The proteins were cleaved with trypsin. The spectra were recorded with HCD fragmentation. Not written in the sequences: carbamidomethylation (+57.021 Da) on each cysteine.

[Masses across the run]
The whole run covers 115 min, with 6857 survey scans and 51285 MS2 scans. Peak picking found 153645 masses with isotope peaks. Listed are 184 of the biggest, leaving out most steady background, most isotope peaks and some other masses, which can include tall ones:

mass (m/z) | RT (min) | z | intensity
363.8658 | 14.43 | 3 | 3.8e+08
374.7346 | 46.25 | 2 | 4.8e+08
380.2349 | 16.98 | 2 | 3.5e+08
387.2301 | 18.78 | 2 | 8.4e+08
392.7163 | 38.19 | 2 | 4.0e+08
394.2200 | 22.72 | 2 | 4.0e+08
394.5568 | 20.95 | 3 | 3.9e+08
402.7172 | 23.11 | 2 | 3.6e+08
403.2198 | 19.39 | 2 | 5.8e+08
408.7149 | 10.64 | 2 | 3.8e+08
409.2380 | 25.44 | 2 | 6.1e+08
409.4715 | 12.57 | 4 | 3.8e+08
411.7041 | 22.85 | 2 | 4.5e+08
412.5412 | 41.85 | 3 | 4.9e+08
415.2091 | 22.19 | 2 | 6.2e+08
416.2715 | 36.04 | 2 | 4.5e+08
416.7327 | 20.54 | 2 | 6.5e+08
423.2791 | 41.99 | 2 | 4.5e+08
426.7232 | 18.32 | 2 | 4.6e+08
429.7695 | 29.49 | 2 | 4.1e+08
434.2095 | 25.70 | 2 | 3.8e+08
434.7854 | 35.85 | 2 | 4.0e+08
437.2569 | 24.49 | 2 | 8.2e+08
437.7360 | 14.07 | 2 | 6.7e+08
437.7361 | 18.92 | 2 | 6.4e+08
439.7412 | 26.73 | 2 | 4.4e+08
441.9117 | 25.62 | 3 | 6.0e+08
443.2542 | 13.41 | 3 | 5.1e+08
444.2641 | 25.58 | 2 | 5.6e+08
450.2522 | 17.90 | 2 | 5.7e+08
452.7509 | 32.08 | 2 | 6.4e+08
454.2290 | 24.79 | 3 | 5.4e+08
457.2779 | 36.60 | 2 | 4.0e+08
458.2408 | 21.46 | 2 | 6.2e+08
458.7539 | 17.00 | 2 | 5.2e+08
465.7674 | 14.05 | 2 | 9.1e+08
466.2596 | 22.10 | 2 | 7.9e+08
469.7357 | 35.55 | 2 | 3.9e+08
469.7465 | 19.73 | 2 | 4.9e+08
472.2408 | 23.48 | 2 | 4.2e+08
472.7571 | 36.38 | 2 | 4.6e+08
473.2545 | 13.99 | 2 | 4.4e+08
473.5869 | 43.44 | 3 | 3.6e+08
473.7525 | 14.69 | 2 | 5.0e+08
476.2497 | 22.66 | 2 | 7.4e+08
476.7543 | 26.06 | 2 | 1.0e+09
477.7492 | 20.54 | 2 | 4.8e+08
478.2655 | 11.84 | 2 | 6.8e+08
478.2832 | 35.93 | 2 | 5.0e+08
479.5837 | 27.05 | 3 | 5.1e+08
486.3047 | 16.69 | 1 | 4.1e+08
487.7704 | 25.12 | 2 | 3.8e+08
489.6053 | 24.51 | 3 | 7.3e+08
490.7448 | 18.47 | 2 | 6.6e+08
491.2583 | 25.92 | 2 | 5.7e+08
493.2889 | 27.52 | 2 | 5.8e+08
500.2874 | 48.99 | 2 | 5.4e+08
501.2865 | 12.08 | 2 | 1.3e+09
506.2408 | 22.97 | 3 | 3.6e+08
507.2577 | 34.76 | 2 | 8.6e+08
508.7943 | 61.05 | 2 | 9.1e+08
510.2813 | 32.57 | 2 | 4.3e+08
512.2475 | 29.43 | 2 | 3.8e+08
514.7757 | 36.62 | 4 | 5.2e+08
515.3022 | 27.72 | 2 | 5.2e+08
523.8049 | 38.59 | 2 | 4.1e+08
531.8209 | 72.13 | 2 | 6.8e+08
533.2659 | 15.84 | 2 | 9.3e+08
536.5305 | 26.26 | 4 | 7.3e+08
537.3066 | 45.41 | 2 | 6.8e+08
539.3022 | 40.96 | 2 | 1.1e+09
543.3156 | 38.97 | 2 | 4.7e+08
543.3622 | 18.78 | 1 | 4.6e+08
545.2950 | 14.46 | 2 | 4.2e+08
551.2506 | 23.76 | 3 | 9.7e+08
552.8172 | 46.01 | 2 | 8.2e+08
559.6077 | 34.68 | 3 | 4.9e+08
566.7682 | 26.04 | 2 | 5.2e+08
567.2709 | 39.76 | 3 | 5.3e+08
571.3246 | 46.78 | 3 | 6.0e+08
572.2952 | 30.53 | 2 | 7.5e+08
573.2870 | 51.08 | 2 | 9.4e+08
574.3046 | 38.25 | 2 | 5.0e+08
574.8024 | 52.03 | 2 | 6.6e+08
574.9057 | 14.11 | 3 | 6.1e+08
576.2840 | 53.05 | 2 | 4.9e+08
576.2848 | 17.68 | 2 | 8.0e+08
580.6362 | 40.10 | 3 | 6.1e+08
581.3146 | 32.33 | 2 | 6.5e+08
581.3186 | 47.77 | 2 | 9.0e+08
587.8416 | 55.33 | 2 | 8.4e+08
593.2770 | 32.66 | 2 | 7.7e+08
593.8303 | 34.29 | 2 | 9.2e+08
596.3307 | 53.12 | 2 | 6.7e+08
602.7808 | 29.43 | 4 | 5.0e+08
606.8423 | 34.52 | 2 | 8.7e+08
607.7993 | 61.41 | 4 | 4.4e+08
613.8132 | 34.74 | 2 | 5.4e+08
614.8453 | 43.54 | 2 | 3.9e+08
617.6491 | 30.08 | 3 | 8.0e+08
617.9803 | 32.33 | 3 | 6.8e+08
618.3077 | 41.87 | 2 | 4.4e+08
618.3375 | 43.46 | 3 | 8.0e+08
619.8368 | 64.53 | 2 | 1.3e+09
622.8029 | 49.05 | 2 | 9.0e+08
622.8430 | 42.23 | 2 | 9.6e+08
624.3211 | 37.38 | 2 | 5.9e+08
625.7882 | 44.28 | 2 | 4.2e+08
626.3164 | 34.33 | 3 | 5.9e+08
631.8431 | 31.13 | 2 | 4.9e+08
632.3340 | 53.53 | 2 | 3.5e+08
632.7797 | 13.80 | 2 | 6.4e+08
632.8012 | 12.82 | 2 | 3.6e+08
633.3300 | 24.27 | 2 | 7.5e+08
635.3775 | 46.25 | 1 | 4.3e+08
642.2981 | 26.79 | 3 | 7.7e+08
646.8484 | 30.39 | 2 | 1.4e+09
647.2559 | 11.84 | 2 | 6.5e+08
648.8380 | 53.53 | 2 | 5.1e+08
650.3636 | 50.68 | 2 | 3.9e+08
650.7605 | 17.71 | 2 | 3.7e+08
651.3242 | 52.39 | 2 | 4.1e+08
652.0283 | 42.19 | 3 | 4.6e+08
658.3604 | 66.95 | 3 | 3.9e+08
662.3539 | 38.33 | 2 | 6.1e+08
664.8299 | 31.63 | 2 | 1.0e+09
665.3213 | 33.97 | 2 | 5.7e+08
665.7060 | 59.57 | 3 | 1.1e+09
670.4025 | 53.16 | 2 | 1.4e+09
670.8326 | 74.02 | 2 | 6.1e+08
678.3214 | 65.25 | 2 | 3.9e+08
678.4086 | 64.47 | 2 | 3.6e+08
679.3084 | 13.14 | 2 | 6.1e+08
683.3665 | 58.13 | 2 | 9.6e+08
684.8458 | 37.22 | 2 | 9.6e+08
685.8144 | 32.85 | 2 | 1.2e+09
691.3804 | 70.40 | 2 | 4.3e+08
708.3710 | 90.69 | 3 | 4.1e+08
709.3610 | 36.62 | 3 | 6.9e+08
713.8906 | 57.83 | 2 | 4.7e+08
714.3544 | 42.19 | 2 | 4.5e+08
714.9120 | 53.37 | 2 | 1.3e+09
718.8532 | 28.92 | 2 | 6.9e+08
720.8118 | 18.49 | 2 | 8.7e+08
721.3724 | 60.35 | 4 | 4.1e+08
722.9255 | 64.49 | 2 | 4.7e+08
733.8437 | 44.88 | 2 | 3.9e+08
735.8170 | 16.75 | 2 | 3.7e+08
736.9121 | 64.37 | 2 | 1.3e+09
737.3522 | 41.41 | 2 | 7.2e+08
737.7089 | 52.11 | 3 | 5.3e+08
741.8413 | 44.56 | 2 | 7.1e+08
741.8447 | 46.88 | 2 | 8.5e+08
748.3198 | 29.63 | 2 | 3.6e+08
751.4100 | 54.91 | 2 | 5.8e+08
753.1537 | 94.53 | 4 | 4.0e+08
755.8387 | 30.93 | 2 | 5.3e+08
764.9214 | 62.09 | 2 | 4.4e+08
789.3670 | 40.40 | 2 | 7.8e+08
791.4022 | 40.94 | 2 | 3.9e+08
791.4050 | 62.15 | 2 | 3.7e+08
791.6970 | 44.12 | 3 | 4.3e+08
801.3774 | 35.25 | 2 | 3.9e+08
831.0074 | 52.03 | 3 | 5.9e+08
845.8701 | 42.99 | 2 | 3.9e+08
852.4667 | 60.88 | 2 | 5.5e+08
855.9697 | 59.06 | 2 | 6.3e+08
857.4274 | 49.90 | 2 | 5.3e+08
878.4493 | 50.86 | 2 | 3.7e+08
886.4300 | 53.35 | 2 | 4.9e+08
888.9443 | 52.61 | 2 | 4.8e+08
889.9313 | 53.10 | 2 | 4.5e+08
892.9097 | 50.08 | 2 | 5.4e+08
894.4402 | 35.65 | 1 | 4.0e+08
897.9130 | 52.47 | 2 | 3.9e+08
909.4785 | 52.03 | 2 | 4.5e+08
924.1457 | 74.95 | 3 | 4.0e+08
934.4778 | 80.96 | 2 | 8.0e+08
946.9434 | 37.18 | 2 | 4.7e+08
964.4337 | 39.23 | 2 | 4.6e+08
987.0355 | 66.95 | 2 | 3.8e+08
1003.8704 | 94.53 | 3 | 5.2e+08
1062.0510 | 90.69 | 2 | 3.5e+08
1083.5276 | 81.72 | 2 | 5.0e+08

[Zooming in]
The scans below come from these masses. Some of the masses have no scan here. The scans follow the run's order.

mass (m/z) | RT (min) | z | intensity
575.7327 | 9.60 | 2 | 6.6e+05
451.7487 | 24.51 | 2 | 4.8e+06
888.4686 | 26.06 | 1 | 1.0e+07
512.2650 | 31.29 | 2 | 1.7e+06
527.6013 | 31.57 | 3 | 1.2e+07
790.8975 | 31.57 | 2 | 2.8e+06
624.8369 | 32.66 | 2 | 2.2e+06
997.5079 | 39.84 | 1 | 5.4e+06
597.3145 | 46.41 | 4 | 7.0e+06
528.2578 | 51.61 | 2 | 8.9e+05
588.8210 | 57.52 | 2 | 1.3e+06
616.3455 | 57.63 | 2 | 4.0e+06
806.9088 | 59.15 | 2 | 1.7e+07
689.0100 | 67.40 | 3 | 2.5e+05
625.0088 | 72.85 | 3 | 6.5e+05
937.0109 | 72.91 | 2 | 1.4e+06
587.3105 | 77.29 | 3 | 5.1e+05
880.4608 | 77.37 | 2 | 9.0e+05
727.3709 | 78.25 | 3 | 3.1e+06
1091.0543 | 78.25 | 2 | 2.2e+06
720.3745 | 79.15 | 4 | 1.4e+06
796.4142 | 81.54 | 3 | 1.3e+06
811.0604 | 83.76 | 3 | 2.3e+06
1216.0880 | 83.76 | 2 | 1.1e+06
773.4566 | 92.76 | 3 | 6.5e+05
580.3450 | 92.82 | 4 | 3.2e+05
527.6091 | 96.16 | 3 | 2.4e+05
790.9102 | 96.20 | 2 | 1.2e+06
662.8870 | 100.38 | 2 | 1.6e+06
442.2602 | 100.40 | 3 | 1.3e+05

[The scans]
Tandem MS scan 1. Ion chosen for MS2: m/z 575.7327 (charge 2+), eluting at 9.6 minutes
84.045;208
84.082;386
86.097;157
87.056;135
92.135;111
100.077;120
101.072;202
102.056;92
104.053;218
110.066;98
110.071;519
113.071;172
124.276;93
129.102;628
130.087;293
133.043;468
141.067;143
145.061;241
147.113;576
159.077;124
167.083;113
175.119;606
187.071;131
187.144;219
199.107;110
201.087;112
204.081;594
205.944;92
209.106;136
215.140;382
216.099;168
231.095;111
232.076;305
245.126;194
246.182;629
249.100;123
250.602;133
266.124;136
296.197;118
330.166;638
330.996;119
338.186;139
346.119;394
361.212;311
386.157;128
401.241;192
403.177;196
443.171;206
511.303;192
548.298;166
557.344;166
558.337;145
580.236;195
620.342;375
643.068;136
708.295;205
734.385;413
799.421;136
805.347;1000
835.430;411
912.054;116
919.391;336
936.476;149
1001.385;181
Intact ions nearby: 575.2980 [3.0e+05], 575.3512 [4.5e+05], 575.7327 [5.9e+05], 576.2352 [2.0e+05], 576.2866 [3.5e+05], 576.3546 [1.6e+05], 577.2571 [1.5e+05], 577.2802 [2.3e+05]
Matched peaks: 175.119 = y1 +R, 580.236 = y4 +CMN, 708.295 = y5 +Q, 805.347 = y6 +P, 403.177 = y6++, 919.391 = y7 +N, 232.076 = b2 +CA, 346.119 = b3 +N, 443.171 = b4 +P, 133.043 = a1, 204.081 = a2, 84.045 = immonium Q-NH3, 87.056 = immonium N, 101.072 = immonium Q, 104.053 = immonium M
Top hit: CANPQCMNR
Estimated confidence: secure

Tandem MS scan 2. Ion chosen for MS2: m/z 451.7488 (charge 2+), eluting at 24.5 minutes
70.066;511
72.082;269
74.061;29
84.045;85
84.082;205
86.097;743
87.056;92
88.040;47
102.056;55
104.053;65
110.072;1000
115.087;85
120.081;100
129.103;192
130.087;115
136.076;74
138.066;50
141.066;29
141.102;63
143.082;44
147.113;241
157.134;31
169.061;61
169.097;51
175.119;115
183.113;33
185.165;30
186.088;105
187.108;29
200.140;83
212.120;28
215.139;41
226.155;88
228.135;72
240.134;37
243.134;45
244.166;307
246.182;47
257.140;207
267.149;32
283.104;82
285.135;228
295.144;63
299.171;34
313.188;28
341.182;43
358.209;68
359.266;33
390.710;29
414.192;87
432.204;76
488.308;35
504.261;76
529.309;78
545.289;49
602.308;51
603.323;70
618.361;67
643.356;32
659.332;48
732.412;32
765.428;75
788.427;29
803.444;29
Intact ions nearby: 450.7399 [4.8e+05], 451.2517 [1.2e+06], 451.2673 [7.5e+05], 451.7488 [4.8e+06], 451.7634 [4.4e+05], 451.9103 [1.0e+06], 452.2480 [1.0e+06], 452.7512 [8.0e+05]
Matched peaks: 147.113 = y1 +K, 244.166 = y2 +P, 358.209 = y3 +N, 618.361 = y5 +FI, 765.428 = y6 +F, 285.135 = b2 +HF, 432.204 = b3 +F, 545.289 = b4 +I, 659.332 = b5 +N, 129.103 = y1-H2O, 130.087 = y1-NH3, 226.155 = y2-H2O, 341.182 = y3-NH3, 414.192 = b3-H2O, 257.140 = a2, 200.140 = internal IN-CO, 228.135 = internal IN, 267.149 = internal FF-CO, 295.144 = internal FF, 70.066 = immonium P, 84.082 = immonium K-NH3, 86.097 = immonium L/I, 87.056 = immonium N, 110.072 = immonium H, 120.081 = immonium F
Top hit: HFFINPK
Estimated confidence: secure

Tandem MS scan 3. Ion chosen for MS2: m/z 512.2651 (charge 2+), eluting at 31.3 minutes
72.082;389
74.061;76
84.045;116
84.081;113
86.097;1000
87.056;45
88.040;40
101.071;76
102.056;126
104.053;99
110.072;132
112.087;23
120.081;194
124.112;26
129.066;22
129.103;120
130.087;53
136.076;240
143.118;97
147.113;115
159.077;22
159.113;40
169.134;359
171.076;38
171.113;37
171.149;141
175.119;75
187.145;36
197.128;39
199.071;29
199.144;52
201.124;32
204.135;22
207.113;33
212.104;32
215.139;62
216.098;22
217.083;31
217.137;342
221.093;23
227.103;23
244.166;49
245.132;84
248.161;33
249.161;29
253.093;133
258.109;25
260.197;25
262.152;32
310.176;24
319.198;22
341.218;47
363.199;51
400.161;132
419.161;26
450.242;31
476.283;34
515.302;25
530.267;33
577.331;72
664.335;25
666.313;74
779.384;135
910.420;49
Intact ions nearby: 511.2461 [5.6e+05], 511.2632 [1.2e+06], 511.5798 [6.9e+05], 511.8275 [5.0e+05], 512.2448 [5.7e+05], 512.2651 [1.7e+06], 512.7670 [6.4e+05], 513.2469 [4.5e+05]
Matched peaks: 147.113 = y1 +K, 248.161 = y2 +T, 319.198 = y3 +A, 450.242 = y4 +M, 666.313 = y6 +SE, 245.132 = b2 +IM, 129.103 = y1-H2O, 130.087 = y1-NH3, 217.137 = a2, 419.161 = internal SEMA, 74.061 = immonium T, 84.045 = immonium E-H2O, 84.081 = immonium K-NH3, 86.097 = immonium L/I, 102.056 = immonium E, 104.053 = immonium M
Top hit: IMISEMATK
Estimated confidence: secure

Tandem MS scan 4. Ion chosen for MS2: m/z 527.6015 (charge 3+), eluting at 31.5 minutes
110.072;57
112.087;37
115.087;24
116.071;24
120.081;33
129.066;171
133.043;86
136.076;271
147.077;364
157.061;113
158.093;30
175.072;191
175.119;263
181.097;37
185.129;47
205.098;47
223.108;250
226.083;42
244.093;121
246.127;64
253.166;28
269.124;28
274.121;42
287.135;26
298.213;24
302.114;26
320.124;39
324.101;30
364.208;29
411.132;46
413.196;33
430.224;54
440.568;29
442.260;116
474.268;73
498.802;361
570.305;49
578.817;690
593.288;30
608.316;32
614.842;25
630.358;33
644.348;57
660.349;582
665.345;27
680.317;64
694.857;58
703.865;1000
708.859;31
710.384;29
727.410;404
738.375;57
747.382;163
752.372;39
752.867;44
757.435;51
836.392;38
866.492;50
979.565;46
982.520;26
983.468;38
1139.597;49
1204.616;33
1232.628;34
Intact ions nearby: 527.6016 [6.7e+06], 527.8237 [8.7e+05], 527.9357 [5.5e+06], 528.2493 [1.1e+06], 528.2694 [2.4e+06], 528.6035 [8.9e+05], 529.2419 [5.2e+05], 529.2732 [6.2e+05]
Matched peaks: 175.119 = y1 +R, 474.268 = y4 +GLE, 630.358 = y6 +GV, 727.410 = y7 +P, 364.208 = y7++, 442.260 = y8++ +R, 498.802 = y9++ +L, 578.817 = y10++ +C, 660.349 = y11++ +Y, 440.568 = y11+++, 703.865 = y12++ +S, 747.382 = y13++ +S, 175.072 = b2 +SS, 158.093 = y1-NH3, 287.135 = y2-NH3, 710.384 = y7-NH3, 866.492 = y8-NH3, 979.565 = y9-NH3, 1139.597 = y10-NH3, 570.305 = y10-NH3++, 694.857 = y12-H2O++, 738.375 = y13-H2O++, 157.061 = b2-H2O, 244.093 = b3-H2O, 147.077 = a2, 246.127 = internal CL-CO, 274.121 = internal CL, 324.101 = internal YC, 411.132 = internal SYC, 430.224 = internal CLR, 593.288 = internal YCLR, 112.087 = immonium R-NH3, 133.043 = immonium C(cam), 136.076 = immonium Y
Top hit: SSSYCLRPGVGLER
Estimated confidence: secure

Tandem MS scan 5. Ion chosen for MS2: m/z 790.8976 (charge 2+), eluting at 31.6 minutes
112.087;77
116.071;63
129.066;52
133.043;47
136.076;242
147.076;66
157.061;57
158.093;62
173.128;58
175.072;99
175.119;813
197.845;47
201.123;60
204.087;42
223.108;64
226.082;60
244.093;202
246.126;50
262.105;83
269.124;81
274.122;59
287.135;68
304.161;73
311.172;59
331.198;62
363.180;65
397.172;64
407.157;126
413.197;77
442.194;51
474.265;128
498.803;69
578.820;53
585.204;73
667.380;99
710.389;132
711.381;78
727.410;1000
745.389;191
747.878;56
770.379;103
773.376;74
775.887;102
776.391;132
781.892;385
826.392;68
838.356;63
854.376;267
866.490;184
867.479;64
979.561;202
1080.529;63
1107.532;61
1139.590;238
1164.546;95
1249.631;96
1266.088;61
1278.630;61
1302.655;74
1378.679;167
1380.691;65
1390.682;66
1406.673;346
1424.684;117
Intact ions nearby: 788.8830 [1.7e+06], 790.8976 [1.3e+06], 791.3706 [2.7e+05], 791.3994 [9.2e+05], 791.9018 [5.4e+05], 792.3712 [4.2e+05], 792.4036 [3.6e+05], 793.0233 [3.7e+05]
Same neutral mass as scan 4, in a different charge state and at about the same time. The peaks in common include scan 4's b2, y1, y4, y7, y9++ and y10++.
Matched peaks: 175.119 = y1 +R, 304.161 = y2 +E, 474.265 = y4 +GL, 727.410 = y7 +PGV, 498.803 = y9++ +LR, 578.820 = y10++ +C, 175.072 = b2 +SS, 262.105 = b3 +S, 585.204 = b5 +YC, 854.376 = b7 +LR, 1107.532 = b10 +PGV, 1164.546 = b11 +G, 1406.673 = b13 +LE, 158.093 = y1-NH3, 287.135 = y2-NH3, 710.389 = y7-NH3, 866.490 = y8-NH3, 979.561 = y9-NH3, 1139.590 = y10-NH3, 1302.655 = y11-NH3, 157.061 = b2-H2O, 244.093 = b3-H2O, 407.157 = b4-H2O, 147.076 = a2, 826.392 = a7, 1378.679 = a13, 781.892 = parent-H2O++, 246.126 = internal CL-CO, 274.122 = internal CL, 311.172 = internal PGVG, 112.087 = immonium R-NH3, 133.043 = immonium C(cam), 136.076 = immonium Y
Top hit: SSSYCLRPGVGLER
Estimated confidence: secure

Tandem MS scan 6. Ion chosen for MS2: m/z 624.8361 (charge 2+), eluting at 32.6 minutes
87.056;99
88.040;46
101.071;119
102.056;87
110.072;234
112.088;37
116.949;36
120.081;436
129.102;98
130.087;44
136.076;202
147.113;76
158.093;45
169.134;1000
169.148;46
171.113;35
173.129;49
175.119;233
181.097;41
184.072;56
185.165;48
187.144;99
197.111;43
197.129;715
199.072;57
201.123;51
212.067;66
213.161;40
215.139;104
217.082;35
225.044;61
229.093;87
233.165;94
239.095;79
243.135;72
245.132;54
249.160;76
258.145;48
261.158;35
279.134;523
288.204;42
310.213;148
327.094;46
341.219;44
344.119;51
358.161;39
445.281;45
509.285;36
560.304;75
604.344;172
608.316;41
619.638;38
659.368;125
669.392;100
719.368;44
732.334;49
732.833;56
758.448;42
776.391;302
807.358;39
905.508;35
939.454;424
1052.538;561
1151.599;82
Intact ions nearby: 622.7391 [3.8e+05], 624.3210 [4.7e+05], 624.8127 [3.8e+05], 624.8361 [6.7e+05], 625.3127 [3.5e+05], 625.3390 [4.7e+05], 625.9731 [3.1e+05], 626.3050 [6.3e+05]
Matched peaks: 175.119 = y1 +R, 288.204 = y2 +L, 604.344 = y5 +NTT, 719.368 = y6 +D, 776.391 = y7 +G, 939.454 = y8 +Y, 1052.538 = y9 +L, 1151.599 = y10 +V, 197.129 = b2 +PV, 310.213 = b3 +L, 158.093 = y1-NH3, 169.134 = a2, 185.165 = internal VL-CO, 187.144 = internal TL-CO, 213.161 = internal VL, 215.139 = internal TL, 87.056 = immonium N, 88.040 = immonium D, 112.088 = immonium R-NH3, 136.076 = immonium Y
Top hit: PVLYGDNTTLR
Estimated confidence: secure

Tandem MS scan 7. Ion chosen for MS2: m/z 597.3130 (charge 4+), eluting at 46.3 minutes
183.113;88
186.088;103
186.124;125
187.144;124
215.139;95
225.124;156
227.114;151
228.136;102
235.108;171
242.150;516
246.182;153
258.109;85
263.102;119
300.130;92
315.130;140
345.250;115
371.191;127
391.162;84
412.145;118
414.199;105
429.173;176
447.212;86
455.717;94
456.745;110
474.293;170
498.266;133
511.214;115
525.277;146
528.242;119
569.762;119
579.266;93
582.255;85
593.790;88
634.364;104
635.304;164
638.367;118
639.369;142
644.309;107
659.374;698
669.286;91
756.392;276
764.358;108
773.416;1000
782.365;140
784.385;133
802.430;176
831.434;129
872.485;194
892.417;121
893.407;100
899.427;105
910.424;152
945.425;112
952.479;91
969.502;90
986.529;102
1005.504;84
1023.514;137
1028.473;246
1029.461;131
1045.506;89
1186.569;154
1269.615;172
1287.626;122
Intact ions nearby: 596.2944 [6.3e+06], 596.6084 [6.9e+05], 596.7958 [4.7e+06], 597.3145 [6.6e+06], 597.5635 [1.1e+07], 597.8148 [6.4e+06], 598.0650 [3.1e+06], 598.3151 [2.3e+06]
Matched peaks: 246.182 = y2 +VK, 345.250 = y3 +V, 474.293 = y4 +E, 659.374 = y6 +GQ, 773.416 = y7 +N, 872.485 = y8 +V, 986.529 = y9 +N, 242.150 = b2 +LQ, 371.191 = b3 +E, 910.424 = b8, 455.717 = b8++, 1023.514 = b9 +I, 1186.569 = b10 +Y, 593.790 = b10++, 1287.626 = b11 +T, 644.309 = b11++, 756.392 = y7-NH3, 969.502 = y9-NH3, 225.124 = b2-NH3, 892.417 = b8-H2O, 893.407 = b8-NH3, 1005.504 = b9-H2O, 1269.615 = b11-H2O, 635.304 = b11-H2O++, 186.088 = internal GQ, 187.144 = internal TL-CO, 215.139 = internal TL, 228.136 = internal LN, 258.109 = internal QE, 300.130 = internal NGQ, 315.130 = internal GQE, 414.199 = internal GQEV, 429.173 = internal NGQE
Top hit: LQESEVHSIYTLNVNGQEVVK
Estimated confidence: secure

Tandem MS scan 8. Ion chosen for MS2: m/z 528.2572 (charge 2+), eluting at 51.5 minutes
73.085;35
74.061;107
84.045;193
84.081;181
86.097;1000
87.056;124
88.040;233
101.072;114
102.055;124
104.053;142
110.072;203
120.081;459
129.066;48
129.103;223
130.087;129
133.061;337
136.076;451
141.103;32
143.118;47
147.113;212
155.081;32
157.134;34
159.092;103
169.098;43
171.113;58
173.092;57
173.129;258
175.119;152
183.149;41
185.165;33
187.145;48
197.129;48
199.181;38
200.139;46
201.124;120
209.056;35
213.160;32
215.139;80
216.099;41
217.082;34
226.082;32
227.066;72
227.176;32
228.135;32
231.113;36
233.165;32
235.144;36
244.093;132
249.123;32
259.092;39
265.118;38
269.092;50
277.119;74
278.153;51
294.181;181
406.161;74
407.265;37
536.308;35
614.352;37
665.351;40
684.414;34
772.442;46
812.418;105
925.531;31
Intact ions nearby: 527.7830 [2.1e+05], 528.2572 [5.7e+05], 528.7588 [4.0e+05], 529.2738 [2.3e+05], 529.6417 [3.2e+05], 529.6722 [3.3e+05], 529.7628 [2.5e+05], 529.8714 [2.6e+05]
Matched peaks: 147.113 = y1 +K, 294.181 = y2 +F, 407.265 = y3 +I, 536.308 = y4 +E, 665.351 = y5 +E, 812.418 = y6 +F, 244.093 = b2 +DQ, 129.103 = y1-H2O, 130.087 = y1-NH3, 226.082 = b2-H2O, 227.066 = b2-NH3, 88.040 = a1, 216.099 = a2, 406.161 = internal FEE, 84.045 = immonium E-H2O, 84.081 = immonium K-NH3, 86.097 = immonium L/I, 101.072 = immonium Q, 102.055 = immonium E, 120.081 = immonium F
Top hit: DQFEEIFK
Estimated confidence: secure

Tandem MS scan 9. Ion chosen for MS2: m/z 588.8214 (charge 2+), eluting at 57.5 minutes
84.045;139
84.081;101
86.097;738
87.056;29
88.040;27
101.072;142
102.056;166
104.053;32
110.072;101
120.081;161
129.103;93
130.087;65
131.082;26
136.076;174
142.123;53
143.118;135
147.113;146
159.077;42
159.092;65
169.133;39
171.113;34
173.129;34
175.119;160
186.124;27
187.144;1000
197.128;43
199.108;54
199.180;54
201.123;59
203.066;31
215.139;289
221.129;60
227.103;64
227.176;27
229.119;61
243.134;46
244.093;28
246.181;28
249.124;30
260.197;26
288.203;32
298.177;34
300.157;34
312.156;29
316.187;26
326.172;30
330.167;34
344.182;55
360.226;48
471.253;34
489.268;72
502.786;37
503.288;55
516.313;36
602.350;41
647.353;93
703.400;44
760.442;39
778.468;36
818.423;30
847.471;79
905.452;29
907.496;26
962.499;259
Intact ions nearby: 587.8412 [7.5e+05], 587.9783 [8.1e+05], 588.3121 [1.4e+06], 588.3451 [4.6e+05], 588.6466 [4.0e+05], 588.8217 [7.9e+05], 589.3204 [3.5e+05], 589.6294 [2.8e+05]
Matched peaks: 175.119 = y1 +R, 516.313 = y4 +LLD, 647.353 = y5 +M, 760.442 = y6 +L, 847.471 = y7 +S, 962.499 = y8 +D, 215.139 = b2 +TI, 330.167 = b3 +D, 197.128 = b2-H2O, 312.156 = b3-H2O, 187.144 = a2, 173.129 = internal SL-CO, 199.180 = internal LL-CO, 201.123 = internal SL, 203.066 = internal DS, 227.176 = internal LL, 229.119 = internal ID, 86.097 = immonium L/I, 88.040 = immonium D, 104.053 = immonium M
Top hit: TIDSLMLLDR
Estimated confidence: secure
Likely interfering peptide: TITLEVEASDTIENVK (3+, m/z 587.98): 147.113 = y1, 246.181 = y2, 316.187 = b3, 360.226 = y3, 489.268 = y4, 602.350 = y5, 703.400 = y6, 818.423 = y7, 905.452 = y8

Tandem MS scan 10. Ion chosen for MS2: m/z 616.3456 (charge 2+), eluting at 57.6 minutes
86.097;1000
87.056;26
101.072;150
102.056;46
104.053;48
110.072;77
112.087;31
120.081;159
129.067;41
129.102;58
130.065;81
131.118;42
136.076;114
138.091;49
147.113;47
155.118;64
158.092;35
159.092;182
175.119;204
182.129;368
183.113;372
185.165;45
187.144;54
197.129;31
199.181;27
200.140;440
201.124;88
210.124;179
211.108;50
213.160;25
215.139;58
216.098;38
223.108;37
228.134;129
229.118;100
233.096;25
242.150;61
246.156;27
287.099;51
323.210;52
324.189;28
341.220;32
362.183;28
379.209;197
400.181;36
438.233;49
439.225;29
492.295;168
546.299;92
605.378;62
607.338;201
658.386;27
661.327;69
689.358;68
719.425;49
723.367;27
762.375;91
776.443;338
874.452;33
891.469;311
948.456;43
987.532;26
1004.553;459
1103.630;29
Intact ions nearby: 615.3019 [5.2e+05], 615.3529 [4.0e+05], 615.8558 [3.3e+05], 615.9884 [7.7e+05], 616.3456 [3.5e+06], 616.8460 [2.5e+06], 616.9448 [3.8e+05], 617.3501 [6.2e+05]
Matched peaks: 175.119 = y1 +R, 379.209 = y3 +GF, 492.295 = y4 +L, 605.378 = y5 +I, 719.425 = y6 +N, 776.443 = y7 +G, 891.469 = y8 +D, 1004.553 = y9 +L, 1103.630 = y10 +V, 228.134 = b2 +QV, 341.220 = b3 +L, 158.092 = y1-NH3, 362.183 = y3-NH3, 987.532 = y9-NH3, 210.124 = b2-H2O, 211.108 = b2-NH3, 323.210 = b3-H2O, 324.189 = b3-NH3, 438.233 = b4-H2O, 723.367 = b7-NH3, 101.072 = a1, 200.140 = a2, 607.338 = parent-H2O++, 185.165 = internal VL-CO, 201.124 = internal LD-CO, 213.160 = internal VL, 229.118 = internal LD, 287.099 = internal DGN, 400.181 = internal LDGN, 86.097 = immonium L/I, 87.056 = immonium N, 112.087 = immonium R-NH3, 120.081 = immonium F
Top hit: QVLDGNILGFR
Estimated confidence: secure
Likely interfering peptide: LQSQVTLQWTDGNTVR (3+, m/z 615.99): 242.150 = b2, 546.299 = y5, 661.327 = y6, 762.375 = y7, 948.456 = y8

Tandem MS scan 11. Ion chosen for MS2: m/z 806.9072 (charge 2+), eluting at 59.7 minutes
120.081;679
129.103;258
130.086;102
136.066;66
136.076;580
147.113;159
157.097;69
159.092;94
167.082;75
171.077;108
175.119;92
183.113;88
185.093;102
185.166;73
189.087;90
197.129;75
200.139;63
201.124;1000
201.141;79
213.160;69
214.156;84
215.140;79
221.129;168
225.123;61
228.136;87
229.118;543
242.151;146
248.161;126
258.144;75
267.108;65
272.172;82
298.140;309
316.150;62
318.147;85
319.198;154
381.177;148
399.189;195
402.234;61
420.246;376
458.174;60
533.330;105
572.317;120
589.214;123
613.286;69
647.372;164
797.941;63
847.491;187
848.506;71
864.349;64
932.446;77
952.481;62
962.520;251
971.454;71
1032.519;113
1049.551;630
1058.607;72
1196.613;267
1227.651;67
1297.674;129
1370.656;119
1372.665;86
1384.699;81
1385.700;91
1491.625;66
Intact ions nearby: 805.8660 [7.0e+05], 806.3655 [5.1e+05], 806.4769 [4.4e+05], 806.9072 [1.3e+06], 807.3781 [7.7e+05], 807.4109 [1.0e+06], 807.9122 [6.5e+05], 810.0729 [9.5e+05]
Matched peaks: 147.113 = y1 +K, 248.161 = y2 +T, 319.198 = y3 +A, 420.246 = y4 +T, 533.330 = y5 +I, 647.372 = y6 +N, 847.491 = y8 +SL, 962.520 = y9 +D, 1049.551 = y10 +S, 1196.613 = y11 +F, 1297.674 = y12 +T, 1384.699 = y13 +S, 229.118 = b2 +DL, 316.150 = b3 +S, 129.103 = y1-H2O, 130.086 = y1-NH3, 402.234 = y4-H2O, 1032.519 = y10-NH3, 298.140 = b3-H2O, 399.189 = b4-H2O, 201.124 = a2, 171.077 = internal ST-H2O, 189.087 = internal ST, 197.129 = internal IT-H2O, 200.139 = internal LN-CO, 215.140 = internal IT, 228.136 = internal LN, 120.081 = immonium F, 1385.700 = y13 M+1
Top hit: DLSTFSDSLNITATK
Estimated confidence: secure

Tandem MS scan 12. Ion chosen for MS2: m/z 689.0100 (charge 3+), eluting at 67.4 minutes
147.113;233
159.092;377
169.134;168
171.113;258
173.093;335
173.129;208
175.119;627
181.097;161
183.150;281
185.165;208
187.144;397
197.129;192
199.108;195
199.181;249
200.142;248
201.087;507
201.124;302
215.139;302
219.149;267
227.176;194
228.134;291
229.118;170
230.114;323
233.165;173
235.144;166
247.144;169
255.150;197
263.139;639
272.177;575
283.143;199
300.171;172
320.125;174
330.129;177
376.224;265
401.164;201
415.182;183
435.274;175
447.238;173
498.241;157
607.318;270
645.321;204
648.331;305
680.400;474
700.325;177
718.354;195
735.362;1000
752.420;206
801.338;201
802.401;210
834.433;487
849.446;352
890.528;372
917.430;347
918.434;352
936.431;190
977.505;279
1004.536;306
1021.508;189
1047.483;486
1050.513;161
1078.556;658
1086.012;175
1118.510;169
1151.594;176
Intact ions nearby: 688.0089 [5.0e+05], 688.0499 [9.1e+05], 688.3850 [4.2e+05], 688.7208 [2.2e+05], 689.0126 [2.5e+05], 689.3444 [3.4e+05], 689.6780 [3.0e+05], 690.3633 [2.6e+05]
Matched peaks: 147.113 = y1 +K, 648.331 = y6, 735.362 = y7 +S, 834.433 = y8 +V, 1004.536 = y10 +GL, 1151.594 = y11 +F, 201.087 = b2 +AE, 330.129 = b3 +E, 401.164 = b4 +A, 1118.510 = b11, 173.093 = a2, 415.182 = internal EAVD
Top hit: AEEAVDDALFGLVSSNSNVK
Estimated confidence: secure

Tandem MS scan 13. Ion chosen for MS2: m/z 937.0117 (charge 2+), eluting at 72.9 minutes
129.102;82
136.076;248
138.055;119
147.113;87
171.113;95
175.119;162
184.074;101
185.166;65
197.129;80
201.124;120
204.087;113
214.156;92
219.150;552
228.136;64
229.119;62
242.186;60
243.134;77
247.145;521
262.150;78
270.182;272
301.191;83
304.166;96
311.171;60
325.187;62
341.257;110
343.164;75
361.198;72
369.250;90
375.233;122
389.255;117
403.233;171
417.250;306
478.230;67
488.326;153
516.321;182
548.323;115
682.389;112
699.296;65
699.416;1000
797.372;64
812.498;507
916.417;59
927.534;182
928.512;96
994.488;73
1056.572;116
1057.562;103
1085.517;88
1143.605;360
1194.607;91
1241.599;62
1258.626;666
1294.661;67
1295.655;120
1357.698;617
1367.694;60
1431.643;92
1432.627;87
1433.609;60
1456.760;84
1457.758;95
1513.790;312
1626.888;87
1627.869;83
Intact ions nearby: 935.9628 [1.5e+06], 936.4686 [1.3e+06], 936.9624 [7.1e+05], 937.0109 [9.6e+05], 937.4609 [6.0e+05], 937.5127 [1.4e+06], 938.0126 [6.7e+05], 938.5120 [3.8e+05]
Matched peaks: 175.119 = y1 +R, 262.150 = y2 +S, 375.233 = y3 +L, 699.416 = y6 +PLN, 812.498 = y7 +I, 927.534 = y8 +D, 1056.572 = y9 +E, 1143.605 = y10 +S, 1258.626 = y11 +D, 1357.698 = y12 +V, 1456.760 = y13 +V, 1513.790 = y14 +G, 1626.888 = y15 +I, 247.145 = b2 +FV, 417.250 = b4 +IG, 516.321 = b5 +V, 682.389 = y6-NH3, 1241.599 = y11-NH3, 219.150 = a2, 389.255 = a4, 488.326 = a5, 171.113 = internal IG, 201.124 = internal LS, 228.136 = internal LN, 229.119 = internal DI, 270.182 = internal VIG, 325.187 = internal PLN, 369.250 = internal VIGV, 1457.758 = y13 M+1
Top hit: FVIGVVDSEDIPLNLSR
Estimated confidence: secure

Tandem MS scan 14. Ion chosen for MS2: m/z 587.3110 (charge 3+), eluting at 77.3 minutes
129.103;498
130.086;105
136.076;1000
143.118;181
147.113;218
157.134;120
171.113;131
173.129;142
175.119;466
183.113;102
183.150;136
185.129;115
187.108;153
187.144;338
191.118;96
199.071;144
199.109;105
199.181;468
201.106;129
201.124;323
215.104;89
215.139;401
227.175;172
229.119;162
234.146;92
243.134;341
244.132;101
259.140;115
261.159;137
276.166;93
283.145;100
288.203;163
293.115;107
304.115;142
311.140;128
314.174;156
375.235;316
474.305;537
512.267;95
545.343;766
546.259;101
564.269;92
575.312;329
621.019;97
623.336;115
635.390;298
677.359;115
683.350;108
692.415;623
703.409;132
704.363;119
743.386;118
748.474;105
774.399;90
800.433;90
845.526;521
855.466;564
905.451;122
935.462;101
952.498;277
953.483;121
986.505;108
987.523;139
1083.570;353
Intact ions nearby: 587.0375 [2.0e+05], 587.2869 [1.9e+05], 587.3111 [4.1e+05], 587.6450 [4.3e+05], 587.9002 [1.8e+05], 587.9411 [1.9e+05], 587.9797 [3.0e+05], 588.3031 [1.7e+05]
Matched peaks: 175.119 = y1 +R, 276.166 = y2 +T, 375.235 = y3 +V, 474.305 = y4 +V, 545.343 = y5 +A, 692.415 = y6 +F, 855.466 = y7 +Y, 986.505 = y8 +M, 1083.570 = y9 +P, 227.175 = b2 +IL, 677.359 = b6, 774.399 = b7 +P, 905.451 = b8 +M, 259.140 = y2-NH3, 512.267 = b5-H2O, 199.181 = a2, 143.118 = internal AV-CO, 171.113 = internal AV, 173.129 = internal VT-CO, 183.113 = internal VT-H2O, 187.144 = internal LT-CO, 201.124 = internal VT, 215.139 = internal LT, 283.145 = internal YF-CO, 304.115 = internal TSD, 311.140 = internal YF, 136.076 = immonium Y
Top hit: ILTSDFPMYFAVVTR
Estimated confidence: secure

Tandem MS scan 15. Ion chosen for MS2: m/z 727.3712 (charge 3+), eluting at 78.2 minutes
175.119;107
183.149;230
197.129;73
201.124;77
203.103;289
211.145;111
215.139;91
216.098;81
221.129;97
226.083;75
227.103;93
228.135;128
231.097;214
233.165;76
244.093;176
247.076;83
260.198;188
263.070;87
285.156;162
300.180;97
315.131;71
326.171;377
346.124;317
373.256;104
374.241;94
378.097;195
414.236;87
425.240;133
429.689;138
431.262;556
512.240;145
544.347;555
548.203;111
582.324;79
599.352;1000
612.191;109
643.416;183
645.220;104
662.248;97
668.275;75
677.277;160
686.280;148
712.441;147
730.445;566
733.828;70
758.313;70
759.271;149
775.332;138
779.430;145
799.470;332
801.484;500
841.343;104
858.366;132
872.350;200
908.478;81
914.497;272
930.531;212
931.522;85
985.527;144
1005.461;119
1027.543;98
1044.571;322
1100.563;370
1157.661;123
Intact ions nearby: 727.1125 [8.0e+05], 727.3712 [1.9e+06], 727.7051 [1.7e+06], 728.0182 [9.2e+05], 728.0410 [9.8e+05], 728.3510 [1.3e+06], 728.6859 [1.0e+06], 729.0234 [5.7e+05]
Matched peaks: 260.198 = y2 +LK, 374.241 = y3 +N, 431.262 = y4 +G, 544.347 = y5 +L, 643.416 = y6 +V, 730.445 = y7 +S, 801.484 = y8 +A, 930.531 = y9 +E, 1044.571 = y10 +N, 1157.661 = y11 +L, 231.097 = b2 +TE, 346.124 = b3 +D, 548.203 = b5 +MA, 662.248 = b6 +N, 775.332 = b7 +L, 414.236 = y4-NH3, 712.441 = y7-H2O, 1027.543 = y10-NH3, 645.220 = b6-NH3, 858.366 = b8-H2O, 203.103 = a2, 197.129 = internal LT-H2O, 215.139 = internal LT, 216.098 = internal NE-CO, 226.083 = internal NE-H2O, 228.135 = internal NL, 244.093 = internal NE, 247.076 = internal DM, 285.156 = internal LGN, 315.131 = internal NEA
Top hit: TEDMANLTFLNEASVLGNLK
Estimated confidence: secure
Likely interfering peptide: DM[Oxidation]DYAFLPIDADSIPEVVR (3+, m/z 728.02): 175.119 = y1, 263.070 = b2, 373.256 = y3, 378.097 = b3, 599.352 = y5, 759.271 = b6, 799.470 = y7, 872.350 = b7, 914.497 = y8, 1100.563 = y10

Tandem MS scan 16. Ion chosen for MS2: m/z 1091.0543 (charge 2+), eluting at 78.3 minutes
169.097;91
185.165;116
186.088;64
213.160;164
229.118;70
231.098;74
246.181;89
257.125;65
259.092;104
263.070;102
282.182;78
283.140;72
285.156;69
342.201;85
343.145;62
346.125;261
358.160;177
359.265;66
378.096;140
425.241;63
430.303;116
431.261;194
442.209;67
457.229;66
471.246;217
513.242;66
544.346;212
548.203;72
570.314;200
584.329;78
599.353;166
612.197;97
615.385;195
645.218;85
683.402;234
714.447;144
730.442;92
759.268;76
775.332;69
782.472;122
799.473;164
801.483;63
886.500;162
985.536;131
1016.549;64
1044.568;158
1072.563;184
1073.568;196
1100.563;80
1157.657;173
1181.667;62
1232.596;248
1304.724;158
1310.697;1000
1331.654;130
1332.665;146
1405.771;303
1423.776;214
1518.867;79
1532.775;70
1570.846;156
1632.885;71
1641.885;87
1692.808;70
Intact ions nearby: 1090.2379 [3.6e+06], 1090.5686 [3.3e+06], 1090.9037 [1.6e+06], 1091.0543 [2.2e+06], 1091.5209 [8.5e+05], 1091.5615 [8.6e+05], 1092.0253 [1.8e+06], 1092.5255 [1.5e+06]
Matched peaks: 431.261 = y4, 544.346 = y5 +L, 730.442 = y7 +SV, 801.483 = y8 +A, 1044.568 = y10 +NE, 1157.657 = y11 +L, 1304.724 = y12 +F, 1405.771 = y13 +T, 1518.867 = y14 +L, 1632.885 = y15 +N, 231.098 = b2 +TE, 346.125 = b3 +D, 548.203 = b5 +MA, 775.332 = b7 +NL, 645.218 = b6-NH3, 285.156 = internal LGN
Top hit: TEDMANLTFLNEASVLGNLK via the M+1 peak
Estimated confidence: secure

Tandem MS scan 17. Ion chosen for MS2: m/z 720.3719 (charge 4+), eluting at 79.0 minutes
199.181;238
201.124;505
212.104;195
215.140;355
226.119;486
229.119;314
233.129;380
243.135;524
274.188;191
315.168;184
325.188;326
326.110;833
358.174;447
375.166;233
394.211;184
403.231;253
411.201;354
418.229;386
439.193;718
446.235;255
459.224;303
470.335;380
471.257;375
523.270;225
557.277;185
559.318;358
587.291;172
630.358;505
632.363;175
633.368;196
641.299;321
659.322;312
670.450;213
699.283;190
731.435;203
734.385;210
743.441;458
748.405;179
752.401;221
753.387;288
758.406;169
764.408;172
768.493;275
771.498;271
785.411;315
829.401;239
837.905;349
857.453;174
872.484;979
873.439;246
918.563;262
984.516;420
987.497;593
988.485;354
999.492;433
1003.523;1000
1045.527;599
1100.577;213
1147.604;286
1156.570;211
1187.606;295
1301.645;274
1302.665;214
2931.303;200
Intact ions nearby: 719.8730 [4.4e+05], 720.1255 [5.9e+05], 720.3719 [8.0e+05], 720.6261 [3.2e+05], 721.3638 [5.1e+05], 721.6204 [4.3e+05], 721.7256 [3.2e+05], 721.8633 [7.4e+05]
Matched peaks: 470.335 = y4, 670.450 = y6 +SL, 771.498 = y7 +T, 918.563 = y8 +F, 212.104 = b2 +NP, 587.291 = b5 +DFL, 641.299 = b6-NH3
Top hit: NPDFLAGPTEQQTCQSAIFTSLPILK via the M+2 peak
Estimated confidence: uncertain

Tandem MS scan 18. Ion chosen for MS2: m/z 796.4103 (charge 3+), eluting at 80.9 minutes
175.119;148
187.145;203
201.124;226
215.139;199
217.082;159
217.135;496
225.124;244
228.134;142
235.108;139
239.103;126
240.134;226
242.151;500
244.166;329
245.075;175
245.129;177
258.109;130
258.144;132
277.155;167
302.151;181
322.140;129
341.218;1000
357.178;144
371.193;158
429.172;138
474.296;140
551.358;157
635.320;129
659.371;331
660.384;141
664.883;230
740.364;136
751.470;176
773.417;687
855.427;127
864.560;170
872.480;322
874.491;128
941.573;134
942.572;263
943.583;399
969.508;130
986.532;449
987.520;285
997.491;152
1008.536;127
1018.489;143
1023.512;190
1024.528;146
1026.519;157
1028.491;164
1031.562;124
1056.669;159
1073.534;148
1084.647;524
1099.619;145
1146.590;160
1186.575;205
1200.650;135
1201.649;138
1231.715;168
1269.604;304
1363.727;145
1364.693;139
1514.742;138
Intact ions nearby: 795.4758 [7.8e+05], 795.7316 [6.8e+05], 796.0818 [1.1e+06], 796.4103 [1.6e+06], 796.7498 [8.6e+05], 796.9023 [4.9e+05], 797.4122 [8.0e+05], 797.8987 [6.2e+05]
Matched peaks: 474.296 = y4, 659.371 = y6 +GQ, 773.417 = y7 +N, 872.480 = y8 +V, 986.532 = y9 +N, 1099.619 = y10 +L, 1200.650 = y11 +T, 1363.727 = y12 +Y, 1008.536 = y18++, 242.151 = b2 +LQ, 371.193 = b3 +E, 1023.512 = b9, 1186.575 = b10 +Y, 1514.742 = b13 +TLN, 969.508 = y9-NH3, 225.124 = b2-NH3, 1269.604 = b11-H2O, 635.320 = b11-H2O++, 855.427 = b15-H2O++, 357.178 = internal QEV, 429.172 = internal NGQE, 1201.649 = y11 M+1
Top hit: LQESEVHSIYTLNVNGQEVVK via the M+1 peak
Estimated confidence: favoured

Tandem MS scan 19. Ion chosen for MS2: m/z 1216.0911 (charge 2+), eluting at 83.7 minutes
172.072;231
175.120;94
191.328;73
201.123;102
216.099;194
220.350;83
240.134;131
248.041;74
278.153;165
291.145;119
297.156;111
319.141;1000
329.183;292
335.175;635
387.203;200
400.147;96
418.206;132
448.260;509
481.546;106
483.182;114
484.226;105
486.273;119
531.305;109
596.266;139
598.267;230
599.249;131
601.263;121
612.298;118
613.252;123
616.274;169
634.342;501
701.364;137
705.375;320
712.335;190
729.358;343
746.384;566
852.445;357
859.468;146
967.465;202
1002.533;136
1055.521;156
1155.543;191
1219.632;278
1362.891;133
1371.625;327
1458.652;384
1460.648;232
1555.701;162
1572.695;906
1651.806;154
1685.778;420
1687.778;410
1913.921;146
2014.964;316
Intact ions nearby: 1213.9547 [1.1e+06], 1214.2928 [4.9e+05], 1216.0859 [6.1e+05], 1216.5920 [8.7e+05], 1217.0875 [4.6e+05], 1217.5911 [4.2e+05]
Matched peaks: 278.153 = y2 +MK, 335.175 = y3 +G, 448.260 = y4 +I, 634.342 = y5 +W, 705.375 = y6 +A, 852.445 = y7 +F, 967.465 = y8 +D, 1155.543 = y10 +TS, 1371.625 = y12 +SE, 1458.652 = y13 +S, 1572.695 = y14 +N, 1685.778 = y15 +I, 172.072 = b2 +NG, 319.141 = b3 +F, 418.206 = b4 +V, 746.384 = b7 +TNL, 859.468 = b8 +I, 616.274 = b6-NH3, 729.358 = b7-NH3, 291.145 = a3, 201.123 = internal VT, 216.099 = internal TN, 329.183 = internal TNL
Top hit: NGFVTNLINSSETSDFAWIGMK
Estimated confidence: secure

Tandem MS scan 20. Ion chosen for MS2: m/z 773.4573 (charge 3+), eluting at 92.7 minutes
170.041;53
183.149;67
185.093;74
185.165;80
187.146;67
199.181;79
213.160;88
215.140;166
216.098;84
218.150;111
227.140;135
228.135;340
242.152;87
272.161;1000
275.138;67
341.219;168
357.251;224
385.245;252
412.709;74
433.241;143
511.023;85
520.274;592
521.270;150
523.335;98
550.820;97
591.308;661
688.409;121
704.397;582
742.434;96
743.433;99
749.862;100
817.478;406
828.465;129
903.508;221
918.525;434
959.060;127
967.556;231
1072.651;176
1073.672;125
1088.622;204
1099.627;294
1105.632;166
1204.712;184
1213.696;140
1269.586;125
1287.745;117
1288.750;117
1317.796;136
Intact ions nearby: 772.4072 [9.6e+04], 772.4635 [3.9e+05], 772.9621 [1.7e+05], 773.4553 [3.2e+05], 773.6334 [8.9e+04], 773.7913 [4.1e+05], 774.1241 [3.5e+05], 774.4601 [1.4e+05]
Matched peaks: 218.150 = y2 +AK, 433.241 = y5 +GGT, 520.274 = y6 +S, 591.308 = y7 +A, 704.397 = y8 +I, 817.478 = y9 +L, 918.525 = y10 +T, 1088.622 = y12 +GL, 967.556 = y21++, 272.161 = b3 +TGL, 385.245 = b4 +I, 1072.651 = b11, 1287.745 = b14 +SAG, 742.434 = b16-H2O++, 357.251 = a4, 185.165 = internal LV-CO, 187.146 = internal LT-CO, 213.160 = internal LV, 215.140 = internal LT, 216.098 = internal SAG, 242.152 = internal AGL, 1288.750 = b14 M+1
Top hit: TGLIPLAHGLVSAGLTLIASGGTAK
Estimated confidence: secure

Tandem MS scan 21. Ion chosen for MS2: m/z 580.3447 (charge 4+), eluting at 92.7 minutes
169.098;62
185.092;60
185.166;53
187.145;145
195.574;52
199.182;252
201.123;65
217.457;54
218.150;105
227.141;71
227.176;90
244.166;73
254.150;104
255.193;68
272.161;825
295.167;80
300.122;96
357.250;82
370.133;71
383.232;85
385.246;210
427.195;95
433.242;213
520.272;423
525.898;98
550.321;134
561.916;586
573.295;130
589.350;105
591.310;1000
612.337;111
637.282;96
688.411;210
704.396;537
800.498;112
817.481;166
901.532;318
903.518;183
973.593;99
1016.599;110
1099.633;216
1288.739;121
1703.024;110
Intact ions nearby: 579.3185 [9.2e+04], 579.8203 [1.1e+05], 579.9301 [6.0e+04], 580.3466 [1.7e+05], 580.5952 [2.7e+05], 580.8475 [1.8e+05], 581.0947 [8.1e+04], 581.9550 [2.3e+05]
The same neutral mass as scan 20, in a different charge state and at about the same time. Recurring here: that scan's b3, b4, y2, y5, y6, y7, y8 and y9.
Matched peaks: 218.150 = y2 +AK, 433.242 = y5 +GGT, 520.272 = y6 +S, 591.310 = y7 +A, 704.396 = y8 +I, 817.481 = y9 +L, 272.161 = b3 +TGL, 385.246 = b4 +I, 973.593 = b10, 201.123 = y2-NH3, 573.295 = y7-H2O, 254.150 = b3-H2O, 244.166 = a3, 357.250 = a4, 199.182 = internal LI-CO, 227.176 = internal LI, 589.350 = internal PLAHGL
Top hit: TGLIPLAHGLVSAGLTLIASGGTAK
Estimated confidence: probable

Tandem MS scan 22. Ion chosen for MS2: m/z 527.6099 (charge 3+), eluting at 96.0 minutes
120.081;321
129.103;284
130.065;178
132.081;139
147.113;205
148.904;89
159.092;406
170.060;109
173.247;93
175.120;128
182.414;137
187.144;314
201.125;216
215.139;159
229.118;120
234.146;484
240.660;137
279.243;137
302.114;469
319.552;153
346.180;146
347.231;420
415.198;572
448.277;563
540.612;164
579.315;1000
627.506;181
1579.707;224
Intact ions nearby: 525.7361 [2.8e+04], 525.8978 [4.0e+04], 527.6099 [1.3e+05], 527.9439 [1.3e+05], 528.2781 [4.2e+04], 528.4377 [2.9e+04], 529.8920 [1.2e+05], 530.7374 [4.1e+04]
Matched peaks: 147.113 = y1 +K, 234.146 = y2 +S, 347.231 = y3 +L, 448.277 = y4 +T, 579.315 = y5 +M, 302.114 = b2 +WD, 415.198 = b3 +L, 129.103 = y1-H2O, 187.144 = internal TI-CO, 201.125 = internal LS, 215.139 = internal TI, 229.118 = internal DL, 346.180 = internal TIM, 159.092 = immonium W
Top hit: WDLLMETIMTLSK
Estimated confidence: secure

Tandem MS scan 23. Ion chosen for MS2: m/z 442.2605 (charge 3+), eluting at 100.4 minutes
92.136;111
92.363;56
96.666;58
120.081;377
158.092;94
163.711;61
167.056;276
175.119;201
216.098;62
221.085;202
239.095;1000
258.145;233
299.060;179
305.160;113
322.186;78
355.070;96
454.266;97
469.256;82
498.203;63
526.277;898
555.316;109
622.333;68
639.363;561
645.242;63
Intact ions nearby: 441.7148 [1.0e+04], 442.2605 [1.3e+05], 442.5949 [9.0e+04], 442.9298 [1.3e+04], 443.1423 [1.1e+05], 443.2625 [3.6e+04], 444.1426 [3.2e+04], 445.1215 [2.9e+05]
Matched peaks: 175.119 = y1 +R, 322.186 = y2 +F, 469.256 = y3 +F, 526.277 = y4 +G, 639.363 = y5 +L, 258.145 = b3 +SGL, 158.092 = y1-NH3, 305.160 = y2-NH3, 622.333 = y5-NH3, 454.266 = b5-H2O, 555.316 = b6-H2O, 120.081 = immonium F
Top hit: SGLLTTILGFFR
Estimated confidence: secure

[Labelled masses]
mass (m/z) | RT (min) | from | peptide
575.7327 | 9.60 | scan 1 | CANPQCMNR
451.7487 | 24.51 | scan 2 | HFFINPK
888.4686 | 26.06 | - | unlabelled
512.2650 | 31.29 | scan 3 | IMISEMATK
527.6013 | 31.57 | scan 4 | SSSYCLRPGVGLER
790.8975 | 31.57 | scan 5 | SSSYCLRPGVGLER
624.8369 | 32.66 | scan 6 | PVLYGDNTTLR
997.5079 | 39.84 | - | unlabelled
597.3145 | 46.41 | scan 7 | LQESEVHSIYTLNVNGQEVVK
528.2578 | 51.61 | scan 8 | DQFEEIFK
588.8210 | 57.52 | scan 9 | TIDSLMLLDR
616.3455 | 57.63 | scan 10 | QVLDGNILGFR
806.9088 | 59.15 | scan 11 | DLSTFSDSLNITATK
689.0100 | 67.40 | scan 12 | AEEAVDDALFGLVSSNSNVK
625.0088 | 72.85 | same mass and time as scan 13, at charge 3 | FVIGVVDSEDIPLNLSR
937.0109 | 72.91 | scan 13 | FVIGVVDSEDIPLNLSR
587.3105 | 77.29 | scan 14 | ILTSDFPMYFAVVTR
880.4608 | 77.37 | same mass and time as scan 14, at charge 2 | ILTSDFPMYFAVVTR
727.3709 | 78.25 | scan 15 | TEDMANLTFLNEASVLGNLK
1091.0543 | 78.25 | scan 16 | TEDMANLTFLNEASVLGNLK via the M+1 peak
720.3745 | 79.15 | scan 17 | NPDFLAGPTEQQTCQSAIFTSLPILK via the M+2 peak (uncertain)
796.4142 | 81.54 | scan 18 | LQESEVHSIYTLNVNGQEVVK via the M+1 peak (uncertain)
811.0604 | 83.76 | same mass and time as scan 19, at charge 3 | NGFVTNLINSSETSDFAWIGMK
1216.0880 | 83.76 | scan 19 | NGFVTNLINSSETSDFAWIGMK
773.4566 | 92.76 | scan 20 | TGLIPLAHGLVSAGLTLIASGGTAK
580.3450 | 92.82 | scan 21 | TGLIPLAHGLVSAGLTLIASGGTAK
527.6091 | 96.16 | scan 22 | WDLLMETIMTLSK
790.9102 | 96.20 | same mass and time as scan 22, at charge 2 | WDLLMETIMTLSK
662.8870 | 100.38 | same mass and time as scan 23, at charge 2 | SGLLTTILGFFR
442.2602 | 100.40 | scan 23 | SGLLTTILGFFR